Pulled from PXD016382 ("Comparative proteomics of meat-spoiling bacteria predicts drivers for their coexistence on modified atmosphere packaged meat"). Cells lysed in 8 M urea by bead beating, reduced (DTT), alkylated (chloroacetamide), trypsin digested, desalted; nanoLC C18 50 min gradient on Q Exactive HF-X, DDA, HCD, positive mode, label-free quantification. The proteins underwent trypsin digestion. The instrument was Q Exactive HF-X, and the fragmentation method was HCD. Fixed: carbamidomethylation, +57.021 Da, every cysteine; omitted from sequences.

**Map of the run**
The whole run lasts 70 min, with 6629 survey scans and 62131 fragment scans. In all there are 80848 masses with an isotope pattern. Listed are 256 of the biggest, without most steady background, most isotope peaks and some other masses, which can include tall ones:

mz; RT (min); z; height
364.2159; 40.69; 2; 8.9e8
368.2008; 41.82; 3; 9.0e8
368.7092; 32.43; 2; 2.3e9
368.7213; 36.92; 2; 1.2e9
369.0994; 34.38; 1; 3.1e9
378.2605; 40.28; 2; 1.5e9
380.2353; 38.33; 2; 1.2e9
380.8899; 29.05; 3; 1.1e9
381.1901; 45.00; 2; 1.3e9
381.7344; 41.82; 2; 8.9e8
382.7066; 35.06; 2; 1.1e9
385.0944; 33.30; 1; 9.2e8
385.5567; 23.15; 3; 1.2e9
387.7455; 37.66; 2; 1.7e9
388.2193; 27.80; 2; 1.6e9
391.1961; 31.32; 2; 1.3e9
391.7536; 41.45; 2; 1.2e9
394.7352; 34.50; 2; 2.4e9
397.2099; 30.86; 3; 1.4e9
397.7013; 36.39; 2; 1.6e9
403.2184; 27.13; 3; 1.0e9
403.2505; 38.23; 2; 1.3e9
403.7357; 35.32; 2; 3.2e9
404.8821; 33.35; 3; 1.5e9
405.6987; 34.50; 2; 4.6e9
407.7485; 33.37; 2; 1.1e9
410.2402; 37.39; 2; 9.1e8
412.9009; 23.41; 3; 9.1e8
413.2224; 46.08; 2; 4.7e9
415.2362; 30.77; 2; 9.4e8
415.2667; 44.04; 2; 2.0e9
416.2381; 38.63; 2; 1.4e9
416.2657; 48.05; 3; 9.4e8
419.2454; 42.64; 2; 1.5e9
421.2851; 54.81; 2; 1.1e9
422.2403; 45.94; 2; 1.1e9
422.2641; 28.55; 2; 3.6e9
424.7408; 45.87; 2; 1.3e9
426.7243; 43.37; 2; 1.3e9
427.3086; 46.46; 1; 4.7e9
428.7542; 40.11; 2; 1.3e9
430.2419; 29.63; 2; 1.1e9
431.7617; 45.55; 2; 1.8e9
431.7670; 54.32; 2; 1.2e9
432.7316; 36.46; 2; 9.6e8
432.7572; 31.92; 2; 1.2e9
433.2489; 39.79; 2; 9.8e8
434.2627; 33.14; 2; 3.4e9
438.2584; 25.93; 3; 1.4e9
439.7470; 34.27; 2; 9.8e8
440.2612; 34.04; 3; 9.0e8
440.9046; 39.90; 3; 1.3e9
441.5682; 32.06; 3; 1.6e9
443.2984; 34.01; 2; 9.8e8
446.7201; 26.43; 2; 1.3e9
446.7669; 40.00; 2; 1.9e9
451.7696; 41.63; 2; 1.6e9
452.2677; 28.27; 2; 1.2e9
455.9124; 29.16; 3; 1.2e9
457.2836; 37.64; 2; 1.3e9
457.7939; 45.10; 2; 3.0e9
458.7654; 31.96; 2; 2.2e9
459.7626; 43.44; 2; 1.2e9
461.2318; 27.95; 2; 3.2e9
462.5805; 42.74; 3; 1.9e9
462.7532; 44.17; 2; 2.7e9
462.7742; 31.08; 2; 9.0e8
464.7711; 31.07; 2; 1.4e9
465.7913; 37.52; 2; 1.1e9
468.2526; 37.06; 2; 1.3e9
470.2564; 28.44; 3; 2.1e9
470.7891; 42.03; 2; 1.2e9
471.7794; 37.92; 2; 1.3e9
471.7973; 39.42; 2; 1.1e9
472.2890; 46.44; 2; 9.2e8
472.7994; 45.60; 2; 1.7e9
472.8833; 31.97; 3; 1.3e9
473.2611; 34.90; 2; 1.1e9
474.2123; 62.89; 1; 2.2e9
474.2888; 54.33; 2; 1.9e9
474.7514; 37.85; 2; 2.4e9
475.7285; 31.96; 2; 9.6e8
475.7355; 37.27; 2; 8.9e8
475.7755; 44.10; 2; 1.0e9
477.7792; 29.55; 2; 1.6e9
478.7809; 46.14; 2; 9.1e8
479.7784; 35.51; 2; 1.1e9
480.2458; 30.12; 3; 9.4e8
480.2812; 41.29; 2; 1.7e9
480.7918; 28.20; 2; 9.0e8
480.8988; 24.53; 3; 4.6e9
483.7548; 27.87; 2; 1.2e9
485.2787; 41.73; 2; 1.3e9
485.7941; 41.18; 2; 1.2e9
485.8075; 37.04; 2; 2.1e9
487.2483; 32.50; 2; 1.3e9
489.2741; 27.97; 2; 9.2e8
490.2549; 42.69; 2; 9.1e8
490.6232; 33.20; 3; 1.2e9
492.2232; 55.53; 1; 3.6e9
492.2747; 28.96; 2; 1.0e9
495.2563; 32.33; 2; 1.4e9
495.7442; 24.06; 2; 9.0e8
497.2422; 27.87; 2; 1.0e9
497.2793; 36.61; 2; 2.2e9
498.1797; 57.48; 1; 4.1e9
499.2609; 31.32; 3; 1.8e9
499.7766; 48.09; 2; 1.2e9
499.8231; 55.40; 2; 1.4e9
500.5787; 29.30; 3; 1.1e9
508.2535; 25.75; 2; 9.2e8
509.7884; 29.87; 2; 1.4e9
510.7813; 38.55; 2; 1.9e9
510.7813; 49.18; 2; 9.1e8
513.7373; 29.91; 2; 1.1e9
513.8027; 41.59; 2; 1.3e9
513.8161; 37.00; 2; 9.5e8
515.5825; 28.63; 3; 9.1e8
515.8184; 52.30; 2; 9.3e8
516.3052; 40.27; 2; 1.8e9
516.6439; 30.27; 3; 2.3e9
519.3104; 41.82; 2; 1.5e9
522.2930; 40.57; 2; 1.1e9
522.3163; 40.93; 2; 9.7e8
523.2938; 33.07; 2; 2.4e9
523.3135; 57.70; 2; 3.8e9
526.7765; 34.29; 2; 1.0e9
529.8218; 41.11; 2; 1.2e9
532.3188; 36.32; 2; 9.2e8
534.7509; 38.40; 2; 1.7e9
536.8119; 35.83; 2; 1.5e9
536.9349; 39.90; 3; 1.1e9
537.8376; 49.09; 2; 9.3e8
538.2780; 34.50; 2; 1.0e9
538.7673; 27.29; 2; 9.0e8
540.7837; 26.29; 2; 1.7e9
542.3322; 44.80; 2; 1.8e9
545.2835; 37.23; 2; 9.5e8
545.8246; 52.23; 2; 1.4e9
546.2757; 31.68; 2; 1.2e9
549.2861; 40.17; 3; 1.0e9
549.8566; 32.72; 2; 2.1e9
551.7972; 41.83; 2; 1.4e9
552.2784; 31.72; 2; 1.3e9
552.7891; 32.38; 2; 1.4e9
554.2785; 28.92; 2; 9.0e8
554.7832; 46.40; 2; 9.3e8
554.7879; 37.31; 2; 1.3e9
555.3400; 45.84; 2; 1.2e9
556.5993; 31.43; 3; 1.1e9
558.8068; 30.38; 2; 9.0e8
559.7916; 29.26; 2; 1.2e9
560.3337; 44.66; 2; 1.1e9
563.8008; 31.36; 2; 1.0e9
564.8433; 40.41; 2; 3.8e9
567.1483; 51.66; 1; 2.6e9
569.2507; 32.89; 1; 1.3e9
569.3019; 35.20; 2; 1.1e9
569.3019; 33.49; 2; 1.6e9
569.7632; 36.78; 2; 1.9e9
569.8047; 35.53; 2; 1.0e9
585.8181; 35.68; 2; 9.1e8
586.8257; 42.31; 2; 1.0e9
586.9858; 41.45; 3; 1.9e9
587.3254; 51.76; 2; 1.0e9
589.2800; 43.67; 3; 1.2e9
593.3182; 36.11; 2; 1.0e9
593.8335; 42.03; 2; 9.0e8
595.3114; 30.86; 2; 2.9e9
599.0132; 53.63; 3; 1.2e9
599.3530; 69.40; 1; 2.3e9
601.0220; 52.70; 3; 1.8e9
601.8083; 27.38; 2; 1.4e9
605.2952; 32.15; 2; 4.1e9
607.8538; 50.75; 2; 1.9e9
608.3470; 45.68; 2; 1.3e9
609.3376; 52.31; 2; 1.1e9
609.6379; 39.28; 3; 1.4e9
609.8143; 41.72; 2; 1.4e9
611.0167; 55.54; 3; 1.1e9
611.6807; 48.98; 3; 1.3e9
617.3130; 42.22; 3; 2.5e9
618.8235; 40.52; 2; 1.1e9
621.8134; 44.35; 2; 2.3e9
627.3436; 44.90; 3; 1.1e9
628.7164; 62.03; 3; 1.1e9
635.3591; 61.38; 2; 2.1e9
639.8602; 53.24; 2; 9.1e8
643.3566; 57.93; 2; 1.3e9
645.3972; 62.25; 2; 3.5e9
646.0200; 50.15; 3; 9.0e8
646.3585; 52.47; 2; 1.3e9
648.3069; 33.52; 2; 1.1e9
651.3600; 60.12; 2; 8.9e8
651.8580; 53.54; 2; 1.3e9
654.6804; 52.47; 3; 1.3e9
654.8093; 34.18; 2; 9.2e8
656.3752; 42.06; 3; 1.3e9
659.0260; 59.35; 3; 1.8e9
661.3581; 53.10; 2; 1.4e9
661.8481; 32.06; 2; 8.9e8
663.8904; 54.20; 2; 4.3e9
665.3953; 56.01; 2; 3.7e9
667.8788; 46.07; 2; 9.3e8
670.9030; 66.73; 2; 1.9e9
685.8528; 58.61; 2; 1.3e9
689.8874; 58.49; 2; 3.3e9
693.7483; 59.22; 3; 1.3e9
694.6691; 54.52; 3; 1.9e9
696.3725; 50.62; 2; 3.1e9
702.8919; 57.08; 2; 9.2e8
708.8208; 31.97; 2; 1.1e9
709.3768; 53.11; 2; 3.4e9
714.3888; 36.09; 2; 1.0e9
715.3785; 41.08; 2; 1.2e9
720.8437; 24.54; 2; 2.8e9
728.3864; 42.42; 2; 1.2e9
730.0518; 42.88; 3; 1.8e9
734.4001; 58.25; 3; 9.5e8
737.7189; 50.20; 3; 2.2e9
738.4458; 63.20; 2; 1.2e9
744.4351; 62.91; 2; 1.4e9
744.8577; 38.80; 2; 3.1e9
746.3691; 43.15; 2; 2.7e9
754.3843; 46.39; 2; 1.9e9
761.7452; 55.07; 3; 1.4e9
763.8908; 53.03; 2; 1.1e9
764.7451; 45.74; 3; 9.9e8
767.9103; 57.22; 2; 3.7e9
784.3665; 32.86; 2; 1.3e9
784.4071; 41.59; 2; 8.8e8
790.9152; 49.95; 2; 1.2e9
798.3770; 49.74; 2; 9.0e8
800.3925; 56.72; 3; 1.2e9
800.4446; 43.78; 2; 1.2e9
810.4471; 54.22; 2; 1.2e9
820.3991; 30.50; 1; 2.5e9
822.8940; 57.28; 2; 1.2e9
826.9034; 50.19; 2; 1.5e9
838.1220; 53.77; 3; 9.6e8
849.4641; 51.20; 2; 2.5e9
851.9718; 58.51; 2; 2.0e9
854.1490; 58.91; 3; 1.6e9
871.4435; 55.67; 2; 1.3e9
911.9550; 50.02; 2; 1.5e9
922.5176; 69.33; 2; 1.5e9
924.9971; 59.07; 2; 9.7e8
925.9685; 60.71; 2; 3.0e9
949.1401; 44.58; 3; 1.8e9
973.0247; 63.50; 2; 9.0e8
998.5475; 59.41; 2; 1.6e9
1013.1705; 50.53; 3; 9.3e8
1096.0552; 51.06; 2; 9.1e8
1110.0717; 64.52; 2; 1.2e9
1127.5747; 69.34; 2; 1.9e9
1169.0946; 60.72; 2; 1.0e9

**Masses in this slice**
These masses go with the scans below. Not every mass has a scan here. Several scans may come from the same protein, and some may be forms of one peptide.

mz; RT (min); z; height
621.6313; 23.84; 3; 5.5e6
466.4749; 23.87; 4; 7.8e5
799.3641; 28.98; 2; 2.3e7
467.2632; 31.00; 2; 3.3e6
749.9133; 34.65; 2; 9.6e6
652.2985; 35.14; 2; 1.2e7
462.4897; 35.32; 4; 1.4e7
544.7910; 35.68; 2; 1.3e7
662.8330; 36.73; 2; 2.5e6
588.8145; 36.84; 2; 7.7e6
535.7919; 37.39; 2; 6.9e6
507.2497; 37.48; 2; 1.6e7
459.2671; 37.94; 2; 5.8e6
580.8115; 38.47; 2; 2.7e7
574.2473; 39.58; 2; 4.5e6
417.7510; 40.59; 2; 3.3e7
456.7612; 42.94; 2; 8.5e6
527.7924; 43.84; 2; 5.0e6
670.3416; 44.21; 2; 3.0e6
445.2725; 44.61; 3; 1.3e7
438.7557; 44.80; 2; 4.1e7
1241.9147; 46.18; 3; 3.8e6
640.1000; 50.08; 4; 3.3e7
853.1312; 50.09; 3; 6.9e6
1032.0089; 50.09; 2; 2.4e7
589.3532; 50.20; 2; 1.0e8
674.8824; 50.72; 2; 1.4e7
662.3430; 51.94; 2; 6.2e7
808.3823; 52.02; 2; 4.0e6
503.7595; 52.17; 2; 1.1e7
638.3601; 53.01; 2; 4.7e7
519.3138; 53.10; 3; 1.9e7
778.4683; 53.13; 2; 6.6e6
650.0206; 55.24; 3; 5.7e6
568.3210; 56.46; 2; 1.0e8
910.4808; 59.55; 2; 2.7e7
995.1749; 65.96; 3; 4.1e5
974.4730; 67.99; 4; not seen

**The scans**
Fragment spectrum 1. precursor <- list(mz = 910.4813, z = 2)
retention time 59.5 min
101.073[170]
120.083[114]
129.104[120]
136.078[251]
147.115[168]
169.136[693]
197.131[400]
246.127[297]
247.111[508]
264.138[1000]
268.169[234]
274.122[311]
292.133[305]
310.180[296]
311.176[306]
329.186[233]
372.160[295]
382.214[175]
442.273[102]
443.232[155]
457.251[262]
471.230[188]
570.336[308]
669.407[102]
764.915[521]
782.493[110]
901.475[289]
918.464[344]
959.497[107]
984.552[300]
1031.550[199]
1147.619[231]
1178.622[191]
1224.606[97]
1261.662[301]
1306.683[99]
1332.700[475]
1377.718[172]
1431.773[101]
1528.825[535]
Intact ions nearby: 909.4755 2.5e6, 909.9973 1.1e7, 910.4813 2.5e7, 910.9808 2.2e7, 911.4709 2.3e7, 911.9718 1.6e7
Top hit: QYPVANYSDLVLFYK
Match confidence: 0.99
From: YslB family protein (RAK27_06865, A0AAW9JXZ5)
Ions assigned:
m/z 101.073: a1
m/z 120.083: imm(F)
m/z 129.104: y1-H2O
m/z 136.078: imm(Y)
m/z 147.115: y1
m/z 169.136: int. PV-CO
m/z 197.131: int. PV
m/z 264.138: a2
m/z 268.169: int. PVA
m/z 274.122: b2-H2O
m/z 292.133: b2
m/z 310.180: y2
m/z 372.160: b3-NH3
m/z 382.214: int. PVAN
m/z 457.251: y3
m/z 471.230: b4-NH3
m/z 570.336: y4
m/z 669.407: y5
m/z 764.915: y13^2
m/z 782.493: y6
m/z 901.475: prec-H2O^2
m/z 984.552: y8
m/z 1147.619: y9
m/z 1261.662: y10
m/z 1332.700: y11
m/z 1431.773: y12
m/z 1528.825: y13
Probably mixed in: VTQIAQFLGTVEEQAGK (2+, m/z 910.00): b3 329.186, b4 442.273, y9 918.464, y10 1031.550, y11 1178.622, y12 1306.683, y13 1377.718

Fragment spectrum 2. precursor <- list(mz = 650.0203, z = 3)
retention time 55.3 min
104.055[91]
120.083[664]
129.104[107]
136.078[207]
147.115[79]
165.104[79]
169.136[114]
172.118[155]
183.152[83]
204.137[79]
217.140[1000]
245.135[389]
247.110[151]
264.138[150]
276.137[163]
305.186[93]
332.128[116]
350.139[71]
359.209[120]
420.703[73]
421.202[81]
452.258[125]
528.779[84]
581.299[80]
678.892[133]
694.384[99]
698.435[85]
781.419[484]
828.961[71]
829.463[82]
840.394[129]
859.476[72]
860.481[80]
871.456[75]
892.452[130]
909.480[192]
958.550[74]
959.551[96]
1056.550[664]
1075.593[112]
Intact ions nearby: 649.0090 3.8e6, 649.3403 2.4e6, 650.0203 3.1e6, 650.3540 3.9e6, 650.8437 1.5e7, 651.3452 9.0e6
Relative to scan 1, this peptide measures about 128.09 Da heavier. Shared peaks include scan 1's y1. Moved by the same mass, divided by the ion's charge: that scan's y4 to 698.435 (y5 here), y13^2 to 828.961 (y14^2 here).
Top hit: QYPVANYSDLVLFYKK
Match confidence: 0.60
From: YslB family protein (RAK27_06865, A0AAW9JXZ5), if the peptide is right
Ions assigned:
m/z 120.083: imm(F)
m/z 136.078: imm(Y)
m/z 147.115: y1
m/z 264.138: a2
m/z 698.435: y5
m/z 828.961: y14^2
m/z 829.463: y14^2 isotope
m/z 892.452: b15-H2O^2

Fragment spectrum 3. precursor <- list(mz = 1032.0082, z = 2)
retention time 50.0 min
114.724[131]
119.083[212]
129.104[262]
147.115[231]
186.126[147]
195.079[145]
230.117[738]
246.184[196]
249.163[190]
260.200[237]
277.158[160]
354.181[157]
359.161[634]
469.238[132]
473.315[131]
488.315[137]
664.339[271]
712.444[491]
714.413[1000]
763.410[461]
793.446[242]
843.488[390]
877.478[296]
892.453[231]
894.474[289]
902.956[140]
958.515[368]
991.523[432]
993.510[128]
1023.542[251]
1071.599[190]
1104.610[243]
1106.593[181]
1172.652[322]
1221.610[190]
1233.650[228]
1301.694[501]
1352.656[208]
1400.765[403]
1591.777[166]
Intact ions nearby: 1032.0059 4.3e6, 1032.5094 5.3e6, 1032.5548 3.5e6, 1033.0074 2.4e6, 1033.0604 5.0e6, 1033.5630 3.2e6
Top hit: TQELDNEEINYPELEVK
Match confidence: 0.99
From: YslB family protein (RAK27_06865, A0AAW9JXZ5)
Ions assigned:
m/z 129.104: y1-H2O
m/z 147.115: y1
m/z 230.117: b2
m/z 246.184: y2
m/z 359.161: b3
m/z 469.238: int. PELE
m/z 488.315: y4
m/z 714.413: y6
m/z 877.478: y7
m/z 991.523: y8
m/z 1104.610: y9
m/z 1233.650: y10
m/z 1591.777: y13
Probably mixed in: IYSDGKVETIDMPAANVLK (2+, m/z 1032.55): y2 260.200, b2 277.158, y4 473.315, b6 664.339, y7 712.444, b7 763.410, y8 843.488, b8 892.453, y9 958.515, y10 1071.599, b10 1106.593, y11 1172.652, b11 1221.610, y12 1301.694, b12 1352.656, y13 1400.765

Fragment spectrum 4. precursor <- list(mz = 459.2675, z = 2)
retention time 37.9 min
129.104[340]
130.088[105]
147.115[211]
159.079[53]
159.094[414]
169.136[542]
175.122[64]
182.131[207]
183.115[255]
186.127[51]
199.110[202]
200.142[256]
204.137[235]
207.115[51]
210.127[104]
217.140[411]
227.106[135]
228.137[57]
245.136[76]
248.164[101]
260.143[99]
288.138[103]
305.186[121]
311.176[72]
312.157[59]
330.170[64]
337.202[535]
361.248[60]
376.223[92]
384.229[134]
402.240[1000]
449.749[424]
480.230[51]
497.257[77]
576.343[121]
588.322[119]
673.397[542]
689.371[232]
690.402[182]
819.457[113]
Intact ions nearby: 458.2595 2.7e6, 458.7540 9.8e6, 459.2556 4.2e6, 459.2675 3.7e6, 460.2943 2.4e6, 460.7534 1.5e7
Top hit: LMPSITQK
Match confidence: 0.95
From: Winged helix-turn-helix transcriptional regulator (RAK27_12595, A0AAW9K5L3)
Ions assigned:
m/z 129.104: y1-H2O
m/z 130.088: y1-NH3
m/z 147.115: y1
m/z 217.140: a2
m/z 245.136: b2
m/z 337.202: y6^2
m/z 376.223: y3
m/z 576.343: y5
m/z 673.397: y6

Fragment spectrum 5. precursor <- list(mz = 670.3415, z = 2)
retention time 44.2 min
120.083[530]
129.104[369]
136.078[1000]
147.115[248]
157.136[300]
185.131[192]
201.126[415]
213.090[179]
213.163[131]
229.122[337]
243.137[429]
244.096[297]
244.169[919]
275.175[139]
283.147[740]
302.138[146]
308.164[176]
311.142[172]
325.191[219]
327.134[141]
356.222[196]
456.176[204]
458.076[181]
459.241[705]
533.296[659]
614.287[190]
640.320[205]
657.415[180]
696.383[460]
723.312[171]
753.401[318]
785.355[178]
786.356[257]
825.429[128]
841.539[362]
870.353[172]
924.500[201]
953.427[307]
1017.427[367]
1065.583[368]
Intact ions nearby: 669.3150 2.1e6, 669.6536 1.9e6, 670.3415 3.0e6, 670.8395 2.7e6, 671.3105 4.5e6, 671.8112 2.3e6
Top hit: ETNEILYW[Oxidation]AGK
Match confidence: 0.40
From: YslB family protein (RAK27_06865, A0AAW9JXZ5), if the peptide is right
Ions assigned:
m/z 136.078: imm(Y)
m/z 147.115: y1
m/z 213.090: b2-H2O
m/z 275.175: y3
m/z 327.134: b3-H2O
m/z 456.176: b4-H2O
m/z 640.320: y5
m/z 753.401: y6

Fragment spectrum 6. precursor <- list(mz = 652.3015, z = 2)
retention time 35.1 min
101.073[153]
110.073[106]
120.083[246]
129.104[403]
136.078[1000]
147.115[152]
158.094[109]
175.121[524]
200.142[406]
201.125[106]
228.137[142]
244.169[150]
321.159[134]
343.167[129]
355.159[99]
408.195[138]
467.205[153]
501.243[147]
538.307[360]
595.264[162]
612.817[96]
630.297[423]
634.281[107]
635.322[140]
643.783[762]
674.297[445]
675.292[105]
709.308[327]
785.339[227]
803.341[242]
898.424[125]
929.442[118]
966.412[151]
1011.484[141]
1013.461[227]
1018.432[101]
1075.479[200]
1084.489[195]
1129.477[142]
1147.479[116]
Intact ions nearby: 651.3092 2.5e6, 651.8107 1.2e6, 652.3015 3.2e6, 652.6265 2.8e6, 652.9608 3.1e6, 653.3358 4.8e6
Top hit: REWSDEYYR
Match confidence: 0.90
From: Glucose-6-phosphate 1-dehydrogenase (zwf, A0AAW9JP76)
Ions assigned:
m/z 136.078: imm(Y)
m/z 158.094: y1-NH3
m/z 175.121: y1
m/z 321.159: y2-NH3
m/z 501.243: y3
m/z 630.297: y4
m/z 643.783: prec-NH3^2
m/z 674.297: b5
m/z 785.339: b6-H2O
m/z 803.341: b6
m/z 966.412: b7
m/z 1018.432: y7
m/z 1129.477: b8
m/z 1147.479: y8

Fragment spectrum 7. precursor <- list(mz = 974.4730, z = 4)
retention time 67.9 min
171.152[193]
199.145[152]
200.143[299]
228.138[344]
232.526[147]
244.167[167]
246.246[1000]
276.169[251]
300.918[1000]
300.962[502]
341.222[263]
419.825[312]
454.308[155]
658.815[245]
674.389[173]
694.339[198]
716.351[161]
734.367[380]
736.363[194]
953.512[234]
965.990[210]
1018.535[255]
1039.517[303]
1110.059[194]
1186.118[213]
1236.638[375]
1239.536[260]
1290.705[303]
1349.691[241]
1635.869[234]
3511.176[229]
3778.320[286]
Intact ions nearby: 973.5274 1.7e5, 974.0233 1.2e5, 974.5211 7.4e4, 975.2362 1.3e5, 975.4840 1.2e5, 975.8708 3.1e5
Top hit: unassigned

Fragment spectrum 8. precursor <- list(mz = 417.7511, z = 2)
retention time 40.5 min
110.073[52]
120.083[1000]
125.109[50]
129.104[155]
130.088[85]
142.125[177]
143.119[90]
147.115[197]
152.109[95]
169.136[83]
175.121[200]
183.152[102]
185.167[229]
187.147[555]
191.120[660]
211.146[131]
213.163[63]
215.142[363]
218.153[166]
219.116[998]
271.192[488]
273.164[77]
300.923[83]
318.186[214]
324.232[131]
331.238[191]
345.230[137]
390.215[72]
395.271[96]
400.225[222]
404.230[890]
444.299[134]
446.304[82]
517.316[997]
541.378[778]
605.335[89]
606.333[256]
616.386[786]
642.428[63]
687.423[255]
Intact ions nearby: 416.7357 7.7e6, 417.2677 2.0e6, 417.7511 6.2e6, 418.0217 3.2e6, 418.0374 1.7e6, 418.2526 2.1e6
Top hit: FAVIGTAR
Match confidence: 0.99
From: Glucose-6-phosphate 1-dehydrogenase (zwf, A0AAW9JP76)
Ions assigned:
m/z 120.083: imm(F)
m/z 175.121: y1
m/z 185.167: int. VI-CO
m/z 191.120: a2
m/z 213.163: int. VI
m/z 219.116: b2
m/z 318.186: b3
m/z 404.230: y4
m/z 517.316: y5
m/z 616.386: y6
m/z 687.423: y7

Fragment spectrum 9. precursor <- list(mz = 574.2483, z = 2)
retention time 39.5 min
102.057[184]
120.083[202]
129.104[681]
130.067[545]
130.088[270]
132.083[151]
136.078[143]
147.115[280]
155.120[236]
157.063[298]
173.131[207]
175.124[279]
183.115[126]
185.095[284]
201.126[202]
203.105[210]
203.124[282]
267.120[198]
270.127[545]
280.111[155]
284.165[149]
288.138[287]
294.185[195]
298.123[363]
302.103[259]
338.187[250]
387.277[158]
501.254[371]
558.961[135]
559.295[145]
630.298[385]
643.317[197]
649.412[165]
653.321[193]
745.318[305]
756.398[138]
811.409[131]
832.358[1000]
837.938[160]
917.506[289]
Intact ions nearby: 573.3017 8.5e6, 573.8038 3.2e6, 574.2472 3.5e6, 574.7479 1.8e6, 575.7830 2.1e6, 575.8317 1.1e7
Relative to scan 6, this peptide measures about 156.11 Da lighter. Recurring here: that scan's y1, y3 and y4.
Top hit: EWSDEYYR
Match confidence: 0.99
From: Glucose-6-phosphate 1-dehydrogenase (zwf, A0AAW9JP76)
Ions assigned:
m/z 102.057: a1
m/z 136.078: imm(Y)
m/z 175.124: y1
m/z 288.138: a2
m/z 298.123: b2-H2O
m/z 338.187: y2
m/z 501.254: y3
m/z 630.298: y4
m/z 745.318: y5
m/z 832.358: y6

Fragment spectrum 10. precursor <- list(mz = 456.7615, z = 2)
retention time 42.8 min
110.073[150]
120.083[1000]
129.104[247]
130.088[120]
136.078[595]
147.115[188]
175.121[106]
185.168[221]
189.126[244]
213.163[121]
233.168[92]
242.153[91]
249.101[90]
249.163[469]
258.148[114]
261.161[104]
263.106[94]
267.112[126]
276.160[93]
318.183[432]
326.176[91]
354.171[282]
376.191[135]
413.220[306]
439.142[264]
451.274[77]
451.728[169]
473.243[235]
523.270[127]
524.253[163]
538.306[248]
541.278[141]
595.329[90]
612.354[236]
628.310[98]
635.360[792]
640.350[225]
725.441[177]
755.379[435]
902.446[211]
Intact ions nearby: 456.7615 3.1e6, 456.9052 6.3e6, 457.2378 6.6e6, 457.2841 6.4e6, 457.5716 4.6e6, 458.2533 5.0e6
Top hit: LYPSLYR as its M+1 isotope
Match confidence: 0.95
From: Glucose-6-phosphate 1-dehydrogenase (zwf, A0AAW9JP76)
Ions assigned:
m/z 136.078: imm(Y)
m/z 175.121: y1
m/z 249.163: a2
m/z 318.183: y5^2
m/z 451.274: y3
m/z 538.306: y4
m/z 635.360: y5

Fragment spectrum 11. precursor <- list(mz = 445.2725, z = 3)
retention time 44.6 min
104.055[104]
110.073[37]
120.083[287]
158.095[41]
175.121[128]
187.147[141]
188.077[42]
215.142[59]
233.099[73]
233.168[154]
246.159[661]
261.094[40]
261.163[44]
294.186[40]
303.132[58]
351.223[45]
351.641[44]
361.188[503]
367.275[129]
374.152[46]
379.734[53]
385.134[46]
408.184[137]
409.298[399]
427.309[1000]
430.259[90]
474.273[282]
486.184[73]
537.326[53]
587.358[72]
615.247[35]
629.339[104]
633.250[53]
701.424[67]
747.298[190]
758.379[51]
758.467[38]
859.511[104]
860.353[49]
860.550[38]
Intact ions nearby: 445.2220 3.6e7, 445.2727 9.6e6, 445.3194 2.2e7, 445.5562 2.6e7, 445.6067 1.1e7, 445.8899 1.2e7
Top hit: LFTLTGPTVTKR
Match confidence: 0.90
From: YslB family protein (RAK27_06865, A0AAW9JXZ5)
Ions assigned:
m/z 120.083: imm(F)
m/z 158.095: y1-NH3
m/z 175.121: y1
m/z 233.168: a2
m/z 261.163: b2
m/z 294.186: y5-NH3^2
m/z 351.223: y6^2
m/z 379.734: y7^2
m/z 430.259: y8^2
m/z 537.326: y10^2
m/z 587.358: y5-NH3
m/z 758.467: y7
m/z 859.511: y8
Probably mixed in: CSHTFNLLDAR (3+, m/z 445.22): y2 246.159, y3 361.188, b3 385.134, y4 474.273, b4 486.184, b5 633.250, b6 747.298

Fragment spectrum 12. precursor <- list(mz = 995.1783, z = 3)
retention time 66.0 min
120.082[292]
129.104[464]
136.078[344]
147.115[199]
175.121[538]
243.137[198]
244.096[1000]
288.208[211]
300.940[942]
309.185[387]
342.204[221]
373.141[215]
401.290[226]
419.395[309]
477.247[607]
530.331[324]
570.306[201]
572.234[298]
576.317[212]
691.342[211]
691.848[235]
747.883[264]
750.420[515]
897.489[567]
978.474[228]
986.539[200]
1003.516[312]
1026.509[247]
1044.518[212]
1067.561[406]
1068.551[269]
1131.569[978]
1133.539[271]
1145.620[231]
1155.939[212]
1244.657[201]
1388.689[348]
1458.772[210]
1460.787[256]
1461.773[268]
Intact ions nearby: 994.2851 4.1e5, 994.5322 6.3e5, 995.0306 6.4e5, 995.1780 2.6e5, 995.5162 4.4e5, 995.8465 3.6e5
Top hit: NEEQAKPIDLENLTGSISM[Oxidation]FGYELIR
Match confidence: 0.99
From: YslB family protein (RAK27_06865, A0AAW9JXZ5)
Ions assigned:
m/z 120.082: imm(F)
m/z 136.078: imm(Y)
m/z 175.121: y1
m/z 243.137: int. LE
m/z 244.096: b2
m/z 288.208: y2
m/z 342.204: int. IDL
m/z 373.141: b3
m/z 401.290: y3
m/z 530.331: y4
m/z 572.234: b5
m/z 691.342: b12^2
m/z 691.848: b12^2 isotope
m/z 747.883: b13^2
m/z 750.420: y6
m/z 897.489: y7
m/z 1026.509: y8-H2O
m/z 1044.518: y8
m/z 1067.561: y9-CH4SO
m/z 1131.569: y9
m/z 1244.657: y10
m/z 1388.689: y12

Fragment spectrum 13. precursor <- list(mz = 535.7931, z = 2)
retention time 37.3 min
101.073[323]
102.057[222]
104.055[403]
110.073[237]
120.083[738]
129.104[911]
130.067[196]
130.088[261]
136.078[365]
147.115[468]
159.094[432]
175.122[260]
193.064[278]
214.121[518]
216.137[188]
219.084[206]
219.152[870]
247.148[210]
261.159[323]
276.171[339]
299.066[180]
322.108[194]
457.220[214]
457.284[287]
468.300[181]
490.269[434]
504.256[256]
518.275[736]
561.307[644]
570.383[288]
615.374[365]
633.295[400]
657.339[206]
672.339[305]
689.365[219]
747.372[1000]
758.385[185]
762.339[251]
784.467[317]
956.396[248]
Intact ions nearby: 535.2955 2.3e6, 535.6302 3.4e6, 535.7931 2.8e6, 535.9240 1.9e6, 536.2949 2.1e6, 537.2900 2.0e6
Top hit: VNVYLTSM[Oxidation]K
Match confidence: 0.85
From: RidA family protein (RAK27_12270, A0AAW9JVV9)
Ions assigned:
m/z 104.055: imm(M)
m/z 130.088: y1-NH3
m/z 136.078: imm(Y)
m/z 147.115: y1
m/z 214.121: b2
m/z 758.385: y6

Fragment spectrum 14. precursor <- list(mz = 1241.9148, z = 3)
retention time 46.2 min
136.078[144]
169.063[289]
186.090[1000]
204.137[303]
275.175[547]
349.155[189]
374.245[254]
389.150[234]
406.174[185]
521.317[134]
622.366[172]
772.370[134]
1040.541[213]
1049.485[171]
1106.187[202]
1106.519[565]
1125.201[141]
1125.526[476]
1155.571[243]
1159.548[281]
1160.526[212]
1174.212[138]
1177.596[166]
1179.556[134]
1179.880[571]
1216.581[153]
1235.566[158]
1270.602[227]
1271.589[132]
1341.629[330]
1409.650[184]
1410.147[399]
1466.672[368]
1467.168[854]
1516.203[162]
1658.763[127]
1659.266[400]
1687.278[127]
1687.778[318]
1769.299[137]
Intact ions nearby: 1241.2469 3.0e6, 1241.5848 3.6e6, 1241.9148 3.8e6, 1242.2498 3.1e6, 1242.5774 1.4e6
Top hit: GQYGPSTVN[Deamidated]GENSLGYREEENVADDSTTETFVAGK as its M+1 isotope
Match confidence: 0.40
Lower-ranked matches: GQYGPSTVNGENSLGYREEENVADDSTTETFVAGK as its M+2 isotope (prob. 0.25); GQYGPSTVNGEN[Deamidated]SLGYREEENVADDSTTETFVAGK as its M+1 isotope (prob. 0.15); GQYGPSTVNGENSLGYREEEN[Deamidated]VADDSTTETFVAGK as its M+1 isotope (prob. 0.10)
Deamidation and a 13C precursor both add about 1 Da.
From: Glucose-6-phosphate 1-dehydrogenase (zwf, A0AAW9JP76)
Ions assigned under the best match:
m/z 136.078: imm(Y)
m/z 169.063: b2-NH3
m/z 186.090: b2
m/z 204.137: y2
m/z 275.175: y3
m/z 349.155: b3
m/z 374.245: y4
m/z 389.150: b4-NH3
m/z 406.174: b4
m/z 521.317: y5
m/z 622.366: y6
m/z 772.370: b8-H2O
m/z 1040.541: y10
m/z 1049.485: y19^2
m/z 1125.526: y32^3
m/z 1155.571: y11
m/z 1159.548: y21^2
m/z 1179.880: y33^3
m/z 1235.566: prec-H2O^3
m/z 1270.602: y12
m/z 1341.629: y13
m/z 1409.650: y26^2
m/z 1410.147: y26^2 isotope
m/z 1467.168: y27^2
m/z 1659.266: y31^2
m/z 1687.778: y32^2
m/z 1769.299: y33^2

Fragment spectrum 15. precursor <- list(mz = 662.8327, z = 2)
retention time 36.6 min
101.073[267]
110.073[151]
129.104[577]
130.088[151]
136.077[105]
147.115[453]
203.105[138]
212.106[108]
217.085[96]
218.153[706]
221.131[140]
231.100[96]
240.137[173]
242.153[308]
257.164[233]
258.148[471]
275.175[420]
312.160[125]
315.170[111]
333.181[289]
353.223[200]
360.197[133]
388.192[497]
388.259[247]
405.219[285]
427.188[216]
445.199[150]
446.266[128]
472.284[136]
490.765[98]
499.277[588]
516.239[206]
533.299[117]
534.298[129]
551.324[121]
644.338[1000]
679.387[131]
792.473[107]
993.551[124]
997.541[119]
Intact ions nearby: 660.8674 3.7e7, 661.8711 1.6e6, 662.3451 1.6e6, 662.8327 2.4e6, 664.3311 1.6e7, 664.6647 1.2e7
Top hit: no peptide assigned

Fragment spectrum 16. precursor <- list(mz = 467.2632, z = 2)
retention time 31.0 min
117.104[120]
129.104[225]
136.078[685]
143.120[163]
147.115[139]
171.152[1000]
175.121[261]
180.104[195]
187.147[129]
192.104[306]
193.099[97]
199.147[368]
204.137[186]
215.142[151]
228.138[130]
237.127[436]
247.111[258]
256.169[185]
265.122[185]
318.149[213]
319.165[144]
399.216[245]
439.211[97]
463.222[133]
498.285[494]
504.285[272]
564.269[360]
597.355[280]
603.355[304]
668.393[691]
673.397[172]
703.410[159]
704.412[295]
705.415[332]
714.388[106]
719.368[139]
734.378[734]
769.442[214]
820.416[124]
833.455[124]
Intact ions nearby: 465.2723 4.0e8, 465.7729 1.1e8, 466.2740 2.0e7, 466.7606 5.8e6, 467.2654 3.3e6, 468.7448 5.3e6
Top hit: LM[Oxidation]PSITQK
Match confidence: 0.90
From: Winged helix-turn-helix transcriptional regulator (RAK27_12595, A0AAW9K5L3)
Ions assigned:
m/z 147.115: y1
m/z 673.397: y6
m/z 820.416: y7

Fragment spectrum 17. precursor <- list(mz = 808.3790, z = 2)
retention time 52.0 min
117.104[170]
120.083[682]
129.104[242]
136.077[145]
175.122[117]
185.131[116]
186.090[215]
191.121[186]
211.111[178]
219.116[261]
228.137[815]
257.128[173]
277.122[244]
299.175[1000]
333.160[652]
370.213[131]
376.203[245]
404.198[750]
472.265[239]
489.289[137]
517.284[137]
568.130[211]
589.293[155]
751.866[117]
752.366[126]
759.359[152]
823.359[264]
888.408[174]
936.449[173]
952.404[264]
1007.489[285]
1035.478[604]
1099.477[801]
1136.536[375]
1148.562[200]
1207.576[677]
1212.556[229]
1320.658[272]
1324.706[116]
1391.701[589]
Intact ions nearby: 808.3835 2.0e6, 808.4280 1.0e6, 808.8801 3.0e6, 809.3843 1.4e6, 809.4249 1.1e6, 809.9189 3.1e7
Top hit: FANAIFESM[Oxidation]WNNR
Match confidence: 0.99
From: Glucose-6-phosphate 1-dehydrogenase (zwf, A0AAW9JP76)
Ions assigned:
m/z 120.083: imm(F)
m/z 175.122: y1
m/z 191.121: a2
m/z 219.116: b2
m/z 257.128: int. ANA
m/z 299.175: int. NAI
m/z 333.160: b3
m/z 370.213: int. ANAI
m/z 376.203: a4
m/z 404.198: b4
m/z 489.289: a5
m/z 517.284: b5
m/z 589.293: y4
m/z 759.359: y6-CH4SO
m/z 823.359: y6
m/z 888.408: y7-CH4SO
m/z 952.404: y7
m/z 1035.478: y8-CH4SO
m/z 1099.477: y8
m/z 1148.562: y9-CH4SO
m/z 1212.556: y9

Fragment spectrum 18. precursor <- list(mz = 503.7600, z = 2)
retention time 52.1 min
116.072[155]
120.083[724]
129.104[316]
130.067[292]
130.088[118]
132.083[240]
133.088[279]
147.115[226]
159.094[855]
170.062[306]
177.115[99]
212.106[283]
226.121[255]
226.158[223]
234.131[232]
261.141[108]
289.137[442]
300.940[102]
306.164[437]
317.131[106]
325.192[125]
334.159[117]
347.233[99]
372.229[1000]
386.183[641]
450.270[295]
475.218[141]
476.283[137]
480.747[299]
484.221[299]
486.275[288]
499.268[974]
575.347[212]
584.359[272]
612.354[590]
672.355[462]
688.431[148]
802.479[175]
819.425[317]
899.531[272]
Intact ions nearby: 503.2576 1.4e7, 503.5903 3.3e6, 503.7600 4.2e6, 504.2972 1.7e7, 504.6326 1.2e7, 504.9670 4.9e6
Top hit: WFWNPQK as its M+1 isotope
Match confidence: 0.99
From: Glucose-6-phosphate 1-dehydrogenase (zwf, A0AAW9JP76)
Ions assigned:
m/z 120.083: imm(F)
m/z 129.104: y1-H2O
m/z 130.088: y1-NH3
m/z 147.115: y1
m/z 159.094: imm(W)
m/z 306.164: a2
m/z 334.159: b2
m/z 372.229: y3
m/z 486.275: y4
m/z 672.355: y5
m/z 819.425: y6

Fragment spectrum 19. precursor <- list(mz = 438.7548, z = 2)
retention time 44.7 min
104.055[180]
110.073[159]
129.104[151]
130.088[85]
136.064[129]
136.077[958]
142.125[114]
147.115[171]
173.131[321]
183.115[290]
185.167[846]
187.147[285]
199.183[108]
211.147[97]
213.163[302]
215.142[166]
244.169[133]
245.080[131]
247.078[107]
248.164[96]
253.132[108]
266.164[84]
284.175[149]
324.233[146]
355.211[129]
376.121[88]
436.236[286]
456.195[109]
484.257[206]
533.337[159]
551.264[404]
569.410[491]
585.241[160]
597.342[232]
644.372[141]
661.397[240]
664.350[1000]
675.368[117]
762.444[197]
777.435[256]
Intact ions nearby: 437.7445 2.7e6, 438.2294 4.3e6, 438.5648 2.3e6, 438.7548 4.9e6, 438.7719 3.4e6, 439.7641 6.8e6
Top hit: VLIDNFR
Match confidence: 0.75
From: Glucose-6-phosphate 1-dehydrogenase (zwf, A0AAW9JP76), if the peptide is right
Ions assigned:
m/z 185.167: a2
m/z 213.163: b2
m/z 436.236: y3
m/z 551.264: y4
m/z 664.350: y5
m/z 777.435: y6

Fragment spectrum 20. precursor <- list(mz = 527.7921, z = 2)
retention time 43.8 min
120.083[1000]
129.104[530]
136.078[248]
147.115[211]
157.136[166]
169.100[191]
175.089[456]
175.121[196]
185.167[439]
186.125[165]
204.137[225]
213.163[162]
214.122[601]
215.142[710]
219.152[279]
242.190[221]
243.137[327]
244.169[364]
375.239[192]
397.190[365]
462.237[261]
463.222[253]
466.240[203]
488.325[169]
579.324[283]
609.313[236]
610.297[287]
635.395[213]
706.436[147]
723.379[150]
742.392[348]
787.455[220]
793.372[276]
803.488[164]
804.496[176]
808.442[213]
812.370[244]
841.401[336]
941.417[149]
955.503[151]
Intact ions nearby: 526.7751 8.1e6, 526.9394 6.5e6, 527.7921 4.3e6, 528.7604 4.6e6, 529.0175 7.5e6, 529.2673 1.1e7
Relative to scan 13, the neutral mass is about 16.00 Da lighter. The peaks in common include scan 13's b2 and y1. Shifted by that mass: scan 13's y6 to 742.392.
Top hit: VNVYLTSMK
Match confidence: 0.99
From: RidA family protein (RAK27_12270, A0AAW9JVV9)
Ions assigned:
m/z 129.104: y1-H2O
m/z 136.078: imm(Y)
m/z 147.115: y1
m/z 186.125: a2
m/z 214.122: b2
m/z 466.240: y4
m/z 579.324: y5
m/z 742.392: y6
m/z 955.503: y8
Probably mixed in: M[Oxidation]CRPNTPAFILSR (3+, m/z 526.94): y1 175.121, y3 375.239, y4 488.325, y5 635.395, y6 706.436, y7 803.488

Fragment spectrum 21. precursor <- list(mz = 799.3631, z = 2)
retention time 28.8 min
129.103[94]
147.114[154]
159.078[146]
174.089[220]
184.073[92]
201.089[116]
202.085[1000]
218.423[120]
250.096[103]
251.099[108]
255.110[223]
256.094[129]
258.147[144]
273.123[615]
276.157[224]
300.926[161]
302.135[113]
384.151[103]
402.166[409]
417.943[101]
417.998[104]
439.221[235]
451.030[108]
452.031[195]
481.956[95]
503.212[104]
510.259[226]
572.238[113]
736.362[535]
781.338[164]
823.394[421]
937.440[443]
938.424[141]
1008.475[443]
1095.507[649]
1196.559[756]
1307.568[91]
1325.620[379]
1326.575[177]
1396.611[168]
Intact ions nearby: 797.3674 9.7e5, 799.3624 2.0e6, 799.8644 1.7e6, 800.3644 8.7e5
Top hit: NSAETSANSPEAYEK
Match confidence: 0.99
From: Glucose-6-phosphate 1-dehydrogenase (zwf, A0AAW9JP76)
Ions assigned:
m/z 129.103: y1-H2O
m/z 147.114: y1
m/z 159.078: int. SA
m/z 174.089: a2
m/z 184.073: b2-H2O
m/z 201.089: int. AE
m/z 202.085: b2
m/z 255.110: b3-H2O
m/z 256.094: b3-NH3
m/z 258.147: y2-H2O
m/z 273.123: b3
m/z 276.157: y2
m/z 384.151: b4-H2O
m/z 402.166: b4
m/z 439.221: y3
m/z 503.212: b5
m/z 510.259: y4
m/z 572.238: b6-H2O
m/z 736.362: y6
m/z 823.394: y7
m/z 937.440: y8
m/z 1008.475: y9
m/z 1095.507: y10
m/z 1196.559: y11
m/z 1307.568: y12-H2O
m/z 1325.620: y12
m/z 1396.611: y13

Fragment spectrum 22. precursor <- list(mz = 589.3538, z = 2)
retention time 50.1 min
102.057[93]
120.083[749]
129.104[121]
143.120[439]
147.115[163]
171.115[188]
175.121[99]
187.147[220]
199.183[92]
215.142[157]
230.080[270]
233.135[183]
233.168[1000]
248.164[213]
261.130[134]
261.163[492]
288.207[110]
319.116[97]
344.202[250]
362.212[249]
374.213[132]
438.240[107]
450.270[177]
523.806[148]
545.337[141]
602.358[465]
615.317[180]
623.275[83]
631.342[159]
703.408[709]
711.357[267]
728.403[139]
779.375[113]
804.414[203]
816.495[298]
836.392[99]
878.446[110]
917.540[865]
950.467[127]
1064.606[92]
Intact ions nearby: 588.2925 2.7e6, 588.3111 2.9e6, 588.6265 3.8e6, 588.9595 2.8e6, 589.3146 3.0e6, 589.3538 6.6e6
Compared with scan 11, the neutral mass is about 156.10 Da lighter. Shared peaks include scan 11's b2. Moved by the same mass: scan 11's y7 to 602.358 (y6 here), y8 to 703.408 (y7 here).
Top hit: LFTLTGPTVTK
Match confidence: 0.99
From: YslB family protein (RAK27_06865, A0AAW9JXZ5)
Ions assigned:
m/z 120.083: imm(F)
m/z 129.104: y1-H2O
m/z 147.115: y1
m/z 187.147: int. TL-CO
m/z 215.142: int. TL
m/z 233.168: a2
m/z 248.164: y2
m/z 261.163: b2
m/z 344.202: b3-H2O
m/z 362.212: b3
m/z 450.270: y9-H2O^2
m/z 523.806: y10-H2O^2
m/z 545.337: y5
m/z 602.358: y6
m/z 703.408: y7
m/z 816.495: y8
m/z 917.540: y9
m/z 1064.606: y10

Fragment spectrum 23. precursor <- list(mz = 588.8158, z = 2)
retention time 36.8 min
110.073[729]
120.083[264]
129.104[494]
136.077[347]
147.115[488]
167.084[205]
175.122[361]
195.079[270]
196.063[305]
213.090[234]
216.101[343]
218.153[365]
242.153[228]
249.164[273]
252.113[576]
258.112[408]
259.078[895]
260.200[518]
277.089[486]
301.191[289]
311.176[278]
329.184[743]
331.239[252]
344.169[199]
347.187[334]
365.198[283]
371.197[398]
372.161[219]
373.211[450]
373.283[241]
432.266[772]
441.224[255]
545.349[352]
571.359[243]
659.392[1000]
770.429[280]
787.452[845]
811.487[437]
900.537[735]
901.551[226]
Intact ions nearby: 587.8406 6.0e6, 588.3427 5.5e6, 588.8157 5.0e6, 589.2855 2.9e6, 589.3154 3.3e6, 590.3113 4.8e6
Top hit: EM[Oxidation]IQNISAVR
Match confidence: 0.99
From: Glucose-6-phosphate 1-dehydrogenase (zwf, A0AAW9JP76)
Ions assigned:
m/z 175.122: y1
m/z 213.090: b2-CH4SO
m/z 259.078: b2-H2O
m/z 277.089: b2
m/z 372.161: b3-H2O
m/z 432.266: y4
m/z 545.349: y5
m/z 659.392: y6
m/z 770.429: y7-NH3
m/z 787.452: y7
m/z 900.537: y8

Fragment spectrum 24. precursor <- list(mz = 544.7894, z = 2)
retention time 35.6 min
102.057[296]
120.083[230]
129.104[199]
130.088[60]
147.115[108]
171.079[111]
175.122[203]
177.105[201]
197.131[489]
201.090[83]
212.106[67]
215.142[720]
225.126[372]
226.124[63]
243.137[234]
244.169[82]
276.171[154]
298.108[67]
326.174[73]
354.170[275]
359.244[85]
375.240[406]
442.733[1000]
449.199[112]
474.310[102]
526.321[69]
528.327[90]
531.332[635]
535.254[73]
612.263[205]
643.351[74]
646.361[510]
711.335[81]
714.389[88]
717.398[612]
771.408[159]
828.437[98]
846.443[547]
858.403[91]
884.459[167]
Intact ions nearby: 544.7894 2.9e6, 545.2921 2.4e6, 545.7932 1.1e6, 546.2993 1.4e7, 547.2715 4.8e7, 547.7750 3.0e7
Top hit: ELEADGVVTR
Match confidence: 0.99
From: Winged helix-turn-helix transcriptional regulator (RAK27_12595, A0AAW9K5L3)
Ions assigned:
m/z 102.057: a1
m/z 175.122: y1
m/z 201.090: int. EA
m/z 215.142: a2
m/z 225.126: b2-H2O
m/z 243.137: b2
m/z 276.171: y2
m/z 354.170: b3-H2O
m/z 375.240: y3
m/z 474.310: y4
m/z 531.332: y5
m/z 646.361: y6
m/z 717.398: y7
m/z 828.437: y8-H2O
m/z 846.443: y8

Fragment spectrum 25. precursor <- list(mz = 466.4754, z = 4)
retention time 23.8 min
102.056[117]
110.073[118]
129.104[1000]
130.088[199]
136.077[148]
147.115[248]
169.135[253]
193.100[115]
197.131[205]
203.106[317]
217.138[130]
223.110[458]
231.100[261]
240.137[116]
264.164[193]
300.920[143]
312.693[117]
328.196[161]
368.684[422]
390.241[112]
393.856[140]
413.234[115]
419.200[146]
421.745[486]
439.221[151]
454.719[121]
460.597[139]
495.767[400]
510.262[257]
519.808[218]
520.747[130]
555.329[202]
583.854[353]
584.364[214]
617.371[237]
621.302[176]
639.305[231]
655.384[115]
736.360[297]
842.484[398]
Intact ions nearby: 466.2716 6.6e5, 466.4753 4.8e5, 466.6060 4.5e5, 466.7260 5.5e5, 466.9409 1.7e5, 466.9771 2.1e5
Against scan 21, this peptide measures about 265.16 Da heavier. Shared peaks include scan 21's y1, y3, y4 and y6.
Top hit: HKNSAETSANSPEAYEK
Match confidence: 0.90
From: Glucose-6-phosphate 1-dehydrogenase (zwf, A0AAW9JP76)
Ions assigned:
m/z 102.056: imm(E)
m/z 110.073: imm(H)
m/z 129.104: y1-H2O
m/z 130.088: y1-NH3
m/z 136.077: imm(Y)
m/z 147.115: y1
m/z 223.110: b6^3
m/z 368.684: y6^2
m/z 419.200: b8-H2O^2
m/z 439.221: y3
m/z 454.719: b9-H2O^2
m/z 510.262: y4
m/z 520.747: b10^2
m/z 639.305: y5
m/z 736.360: y6

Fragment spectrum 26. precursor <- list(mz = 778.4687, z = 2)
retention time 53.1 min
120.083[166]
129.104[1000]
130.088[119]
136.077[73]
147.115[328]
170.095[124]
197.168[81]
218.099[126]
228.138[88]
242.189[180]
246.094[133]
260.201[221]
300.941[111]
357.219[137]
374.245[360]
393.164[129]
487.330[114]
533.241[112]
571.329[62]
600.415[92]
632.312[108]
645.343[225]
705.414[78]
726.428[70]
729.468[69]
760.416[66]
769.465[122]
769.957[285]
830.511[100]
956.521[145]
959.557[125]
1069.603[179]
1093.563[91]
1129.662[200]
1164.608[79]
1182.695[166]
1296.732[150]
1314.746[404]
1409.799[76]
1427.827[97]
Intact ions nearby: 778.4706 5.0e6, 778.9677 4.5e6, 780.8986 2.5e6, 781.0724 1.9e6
Top hit: KIGQGLETELLNLK
Match confidence: 0.99
From: Glucose-6-phosphate 1-dehydrogenase (zwf, A0AAW9JP76)
Ions assigned:
m/z 129.104: y1-H2O
m/z 130.088: y1-NH3
m/z 147.115: y1
m/z 228.138: int. LN
m/z 242.189: b2
m/z 260.201: y2
m/z 357.219: y3-NH3
m/z 374.245: y3
m/z 487.330: y4
m/z 600.415: y5
m/z 705.414: b13^2
m/z 726.428: b7
m/z 729.468: y6
m/z 769.465: prec-H2O^2
m/z 769.957: prec-NH3^2
m/z 830.511: y7
m/z 956.521: b9
m/z 959.557: y8
m/z 1069.603: b10
m/z 1129.662: y10
m/z 1182.695: b11
m/z 1296.732: b12
m/z 1314.746: y12
m/z 1427.827: y13

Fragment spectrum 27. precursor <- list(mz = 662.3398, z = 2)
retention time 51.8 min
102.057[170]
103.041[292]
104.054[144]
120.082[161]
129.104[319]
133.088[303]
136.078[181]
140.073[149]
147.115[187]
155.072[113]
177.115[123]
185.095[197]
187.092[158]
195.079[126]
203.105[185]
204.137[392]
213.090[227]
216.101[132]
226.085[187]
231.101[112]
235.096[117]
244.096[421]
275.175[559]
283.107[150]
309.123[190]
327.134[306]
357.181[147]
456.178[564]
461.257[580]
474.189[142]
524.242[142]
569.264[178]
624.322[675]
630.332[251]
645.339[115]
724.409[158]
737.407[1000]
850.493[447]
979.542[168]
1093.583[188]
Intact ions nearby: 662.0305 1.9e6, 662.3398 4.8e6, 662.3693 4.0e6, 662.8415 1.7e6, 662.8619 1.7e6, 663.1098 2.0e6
Top hit: ETNEILYWAGK
Match confidence: 0.99
From: YslB family protein (RAK27_06865, A0AAW9JXZ5)
Ions assigned:
m/z 102.057: a1
m/z 129.104: y1-H2O
m/z 136.078: imm(Y)
m/z 147.115: y1
m/z 203.105: a2
m/z 204.137: y2
m/z 213.090: b2-H2O
m/z 216.101: int. TN
m/z 226.085: int. NE-H2O
m/z 231.101: b2
m/z 244.096: int. NE
m/z 275.175: y3
m/z 327.134: b3-H2O
m/z 357.181: int. NEI
m/z 456.178: b4-H2O
m/z 461.257: y4
m/z 474.189: b4
m/z 569.264: b5-H2O
m/z 624.322: y5
m/z 737.407: y6
m/z 850.493: y7
m/z 979.542: y8
m/z 1093.583: y9

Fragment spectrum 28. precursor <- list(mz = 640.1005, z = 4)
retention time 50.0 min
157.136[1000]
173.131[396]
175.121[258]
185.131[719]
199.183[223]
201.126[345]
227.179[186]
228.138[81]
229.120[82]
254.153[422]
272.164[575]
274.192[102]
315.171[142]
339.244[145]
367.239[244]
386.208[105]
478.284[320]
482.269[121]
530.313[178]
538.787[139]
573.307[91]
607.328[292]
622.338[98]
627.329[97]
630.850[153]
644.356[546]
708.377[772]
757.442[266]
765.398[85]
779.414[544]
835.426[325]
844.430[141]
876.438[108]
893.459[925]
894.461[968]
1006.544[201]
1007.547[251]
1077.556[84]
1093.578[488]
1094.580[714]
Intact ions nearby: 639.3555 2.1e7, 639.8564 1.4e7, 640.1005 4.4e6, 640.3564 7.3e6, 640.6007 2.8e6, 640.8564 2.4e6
Top hit: LIIEKPFGHDYESASILNNQIR
Match confidence: 0.90
From: Glucose-6-phosphate 1-dehydrogenase (zwf, A0AAW9JP76)
Ions assigned:
m/z 175.121: y1
m/z 199.183: a2
m/z 227.179: b2
m/z 530.313: y4
m/z 627.329: y5-NH3
m/z 644.356: y5
m/z 757.442: y6
m/z 765.398: b13^2
m/z 835.426: b15-H2O^2
m/z 844.430: b15^2
Probably mixed in: ALSLNATEGFVR (2+, m/z 639.35): b2 185.131, b3 272.164, y2 274.192, y4 478.284, y5 607.328, y6 708.377, y7 779.414, y8 893.459, y9 1006.544, y10 1093.578

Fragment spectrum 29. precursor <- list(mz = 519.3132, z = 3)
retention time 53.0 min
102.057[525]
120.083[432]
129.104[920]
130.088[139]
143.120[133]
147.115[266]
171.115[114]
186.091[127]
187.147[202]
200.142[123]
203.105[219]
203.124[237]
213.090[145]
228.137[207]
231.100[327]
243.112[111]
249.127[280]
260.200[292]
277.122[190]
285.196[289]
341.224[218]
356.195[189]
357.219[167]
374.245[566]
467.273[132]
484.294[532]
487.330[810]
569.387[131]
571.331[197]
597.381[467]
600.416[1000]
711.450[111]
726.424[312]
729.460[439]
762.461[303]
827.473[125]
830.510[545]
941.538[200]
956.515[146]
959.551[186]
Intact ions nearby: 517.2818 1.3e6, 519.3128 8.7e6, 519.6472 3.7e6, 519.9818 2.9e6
Same neutral mass as scan 26, at another charge and at about the same time. Shared peaks include scan 26's y1, y2, y3, y4, y5, y6, y7 and y8.
Top hit: KIGQGLETELLNLK
Match confidence: 0.99
From: Glucose-6-phosphate 1-dehydrogenase (zwf, A0AAW9JP76)
Ions assigned:
m/z 102.057: imm(E)
m/z 129.104: y1-H2O
m/z 130.088: y1-NH3
m/z 143.120: int. IG-CO
m/z 147.115: y1
m/z 171.115: int. IG
m/z 186.091: int. GQ
m/z 200.142: int. LN-CO
m/z 203.105: int. ET-CO
m/z 213.090: int. ET-H2O
m/z 228.137: int. LN
m/z 231.100: int. ET
m/z 243.112: int. GQG
m/z 260.200: y2
m/z 341.224: int. LLN
m/z 356.195: int. IGQG
m/z 357.219: y3-NH3
m/z 374.245: y3
m/z 467.273: b5-NH3
m/z 484.294: b5
m/z 487.330: y4
m/z 569.387: a6
m/z 597.381: b6
m/z 600.416: y5
m/z 711.450: y6-H2O
m/z 726.424: b7
m/z 729.460: y6
m/z 827.473: b8
m/z 830.510: y7
m/z 941.538: y8-H2O
m/z 956.515: b9
m/z 959.551: y8

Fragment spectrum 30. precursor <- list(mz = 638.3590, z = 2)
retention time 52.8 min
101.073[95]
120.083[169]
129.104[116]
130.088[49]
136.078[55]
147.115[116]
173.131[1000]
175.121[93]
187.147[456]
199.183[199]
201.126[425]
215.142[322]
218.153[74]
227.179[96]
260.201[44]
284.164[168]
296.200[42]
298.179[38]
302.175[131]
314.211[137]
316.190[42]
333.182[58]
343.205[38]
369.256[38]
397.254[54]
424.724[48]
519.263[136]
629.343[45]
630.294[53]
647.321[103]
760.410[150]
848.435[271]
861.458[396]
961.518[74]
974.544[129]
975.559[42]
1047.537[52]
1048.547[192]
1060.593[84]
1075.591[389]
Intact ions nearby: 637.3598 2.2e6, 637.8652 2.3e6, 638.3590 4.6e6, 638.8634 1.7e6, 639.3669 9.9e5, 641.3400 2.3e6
Top hit: TVTITLQWDAK
Match confidence: 0.99
From: YslB family protein (RAK27_06865, A0AAW9JXZ5)
Ions assigned:
m/z 101.073: imm(Q)
m/z 129.104: y1-H2O
m/z 130.088: y1-NH3
m/z 147.115: y1
m/z 173.131: a2
m/z 187.147: int. TI-CO
m/z 201.126: b2
m/z 215.142: int. TI
m/z 218.153: y2
m/z 284.164: b3-H2O
m/z 296.200: int. VTI-H2O
m/z 298.179: int. TIT-H2O
m/z 302.175: b3
m/z 314.211: int. VTI
m/z 316.190: int. TIT
m/z 333.182: y3
m/z 343.205: int. TLQ
m/z 397.254: b4-H2O
m/z 519.263: y4
m/z 630.294: y5-NH3
m/z 647.321: y5
m/z 760.410: y6
m/z 861.458: y7
m/z 974.544: y8
m/z 1075.591: y9

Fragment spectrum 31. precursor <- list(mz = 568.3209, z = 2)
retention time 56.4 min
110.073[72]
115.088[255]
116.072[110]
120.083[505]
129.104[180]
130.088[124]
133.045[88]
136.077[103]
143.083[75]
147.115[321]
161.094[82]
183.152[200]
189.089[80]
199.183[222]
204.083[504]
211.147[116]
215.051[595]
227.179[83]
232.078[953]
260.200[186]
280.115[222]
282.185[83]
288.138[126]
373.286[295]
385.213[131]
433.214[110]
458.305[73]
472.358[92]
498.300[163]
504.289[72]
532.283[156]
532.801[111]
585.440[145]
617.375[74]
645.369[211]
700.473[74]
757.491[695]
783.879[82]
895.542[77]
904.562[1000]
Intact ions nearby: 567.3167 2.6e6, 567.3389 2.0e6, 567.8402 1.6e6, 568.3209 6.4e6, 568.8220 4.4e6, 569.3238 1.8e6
Top hit: ACFGDLVLIK
Match confidence: 0.99
From: YslB family protein (RAK27_06865, A0AAW9JXZ5)
Ions assigned:
m/z 120.083: imm(F)
m/z 129.104: y1-H2O
m/z 130.088: y1-NH3
m/z 133.045: imm(C(cam))
m/z 147.115: y1
m/z 199.183: int. LI-CO
m/z 204.083: a2
m/z 227.179: int. LI
m/z 232.078: b2
m/z 260.200: y2
m/z 373.286: y3
m/z 385.213: int. GDLV
m/z 433.214: int. FGDL
m/z 472.358: y4
m/z 532.801: y9^2
m/z 585.440: y5
m/z 700.473: y6
m/z 757.491: y7
m/z 904.562: y8

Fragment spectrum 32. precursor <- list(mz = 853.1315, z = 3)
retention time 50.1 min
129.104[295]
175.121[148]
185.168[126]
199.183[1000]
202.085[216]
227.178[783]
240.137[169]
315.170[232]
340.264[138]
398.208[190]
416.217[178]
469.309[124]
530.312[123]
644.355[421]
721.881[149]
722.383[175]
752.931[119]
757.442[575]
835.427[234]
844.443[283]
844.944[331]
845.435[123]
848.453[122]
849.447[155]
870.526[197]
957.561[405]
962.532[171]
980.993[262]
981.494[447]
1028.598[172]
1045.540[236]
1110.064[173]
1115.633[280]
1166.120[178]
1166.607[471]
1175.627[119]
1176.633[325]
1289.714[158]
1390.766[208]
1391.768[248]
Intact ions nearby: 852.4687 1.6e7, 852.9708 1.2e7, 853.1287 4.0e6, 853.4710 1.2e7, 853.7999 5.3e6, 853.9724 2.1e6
The same neutral mass as scan 28, at another charge and at about the same time. The peaks in common include scan 28's b2, y1, y4, y5 and y6.
Top hit: LIIEKPFGHDYESASILNNQIR
Match confidence: 0.99
From: Glucose-6-phosphate 1-dehydrogenase (zwf, A0AAW9JP76)
Ions assigned:
m/z 175.121: y1
m/z 199.183: a2
m/z 227.178: b2
m/z 340.264: b3
m/z 469.309: b4
m/z 530.312: y4
m/z 644.355: y5
m/z 721.881: b12^2
m/z 722.383: b12^2 isotope
m/z 757.442: y6
m/z 835.427: b15-H2O^2
m/z 870.526: y7
m/z 957.561: y8
m/z 980.993: y17^2
m/z 981.494: y17^2 isotope
m/z 1028.598: y9
m/z 1115.633: y10

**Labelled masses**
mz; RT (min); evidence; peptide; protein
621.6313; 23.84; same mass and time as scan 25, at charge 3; HKNSAETSANSPEAYEK; zwf
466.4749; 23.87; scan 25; HKNSAETSANSPEAYEK; zwf
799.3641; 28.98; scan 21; NSAETSANSPEAYEK; zwf
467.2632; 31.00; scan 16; LM[Oxidation]PSITQK; Winged helix-turn-helix transcriptional regulator (A0AAW9K5L3)
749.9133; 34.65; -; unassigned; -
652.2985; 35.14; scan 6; REWSDEYYR; zwf
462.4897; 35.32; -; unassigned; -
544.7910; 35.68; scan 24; ELEADGVVTR; Winged helix-turn-helix transcriptional regulator (A0AAW9K5L3)
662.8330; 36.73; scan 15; unassigned; -
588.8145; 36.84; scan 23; EM[Oxidation]IQNISAVR; zwf
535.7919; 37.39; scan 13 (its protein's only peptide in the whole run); VNVYLTSM[Oxidation]K; RidA family protein (A0AAW9JVV9) (rests on one peptide)
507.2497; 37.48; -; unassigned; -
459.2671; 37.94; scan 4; LMPSITQK; Winged helix-turn-helix transcriptional regulator (A0AAW9K5L3)
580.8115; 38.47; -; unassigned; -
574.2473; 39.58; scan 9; EWSDEYYR; zwf
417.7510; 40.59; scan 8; FAVIGTAR; zwf
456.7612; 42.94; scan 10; LYPSLYR as its M+1 isotope; zwf
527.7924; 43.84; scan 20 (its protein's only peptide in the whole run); VNVYLTSMK; RidA family protein (A0AAW9JVV9) (rests on one peptide)
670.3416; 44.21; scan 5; ETNEILYW[Oxidation]AGK (only a guess); YslB family protein (A0AAW9JXZ5), if the peptide is right
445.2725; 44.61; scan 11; LFTLTGPTVTKR; YslB family protein (A0AAW9JXZ5)
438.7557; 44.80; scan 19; VLIDNFR (uncertain); zwf, if the peptide is right
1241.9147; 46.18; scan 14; GQYGPSTVN[Deamidated]GENSLGYREEENVADDSTTETFVAGK as its M+1 isotope (uncertain); zwf
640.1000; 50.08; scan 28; LIIEKPFGHDYESASILNNQIR; zwf
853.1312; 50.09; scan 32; LIIEKPFGHDYESASILNNQIR; zwf
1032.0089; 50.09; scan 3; TQELDNEEINYPELEVK; YslB family protein (A0AAW9JXZ5)
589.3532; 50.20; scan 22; LFTLTGPTVTK; YslB family protein (A0AAW9JXZ5)
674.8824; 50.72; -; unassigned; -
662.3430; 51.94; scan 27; ETNEILYWAGK; YslB family protein (A0AAW9JXZ5)
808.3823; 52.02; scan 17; FANAIFESM[Oxidation]WNNR; zwf
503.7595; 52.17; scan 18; WFWNPQK as its M+1 isotope; zwf
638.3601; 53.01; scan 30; TVTITLQWDAK; YslB family protein (A0AAW9JXZ5)
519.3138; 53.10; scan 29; KIGQGLETELLNLK; zwf
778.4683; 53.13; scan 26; KIGQGLETELLNLK; zwf
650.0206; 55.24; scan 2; QYPVANYSDLVLFYKK (uncertain); YslB family protein (A0AAW9JXZ5), if the peptide is right
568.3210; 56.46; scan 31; ACFGDLVLIK; YslB family protein (A0AAW9JXZ5)
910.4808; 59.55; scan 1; QYPVANYSDLVLFYK; YslB family protein (A0AAW9JXZ5)
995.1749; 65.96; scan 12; NEEQAKPIDLENLTGSISM[Oxidation]FGYELIR; YslB family protein (A0AAW9JXZ5)
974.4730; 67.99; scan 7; unassigned; -

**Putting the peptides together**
- Scans 1, 3, 11, 12, 22, 27, 30 and 31: 8 peptides of YslB family protein (RAK27_06865, A0AAW9JXZ5). These scans cover residues 3-28, 39-49, 54-68, 70-79, 86-97, 136-146 and 209-225 of its 354 residues. Scans 2 and 5 may belong here too.
- Scans 4, 16 and 24: 2 peptides of Winged helix-turn-helix transcriptional regulator (RAK27_12595, A0AAW9K5L3). These scans cover residues 42-49 and 57-66 of its 121 residues.
- Scans 6, 8, 9, 10, 14, 17, 18, 21, 23, 25, 26, 28, 29 and 32: 12 peptides of Glucose-6-phosphate 1-dehydrogenase (zwf, A0AAW9JP76). These scans cover residues 23-29, 40-56, 145-166, 184-206, 288-322, 393-423 and 487-493 of its 493 residues. Scan 19 may belong here too.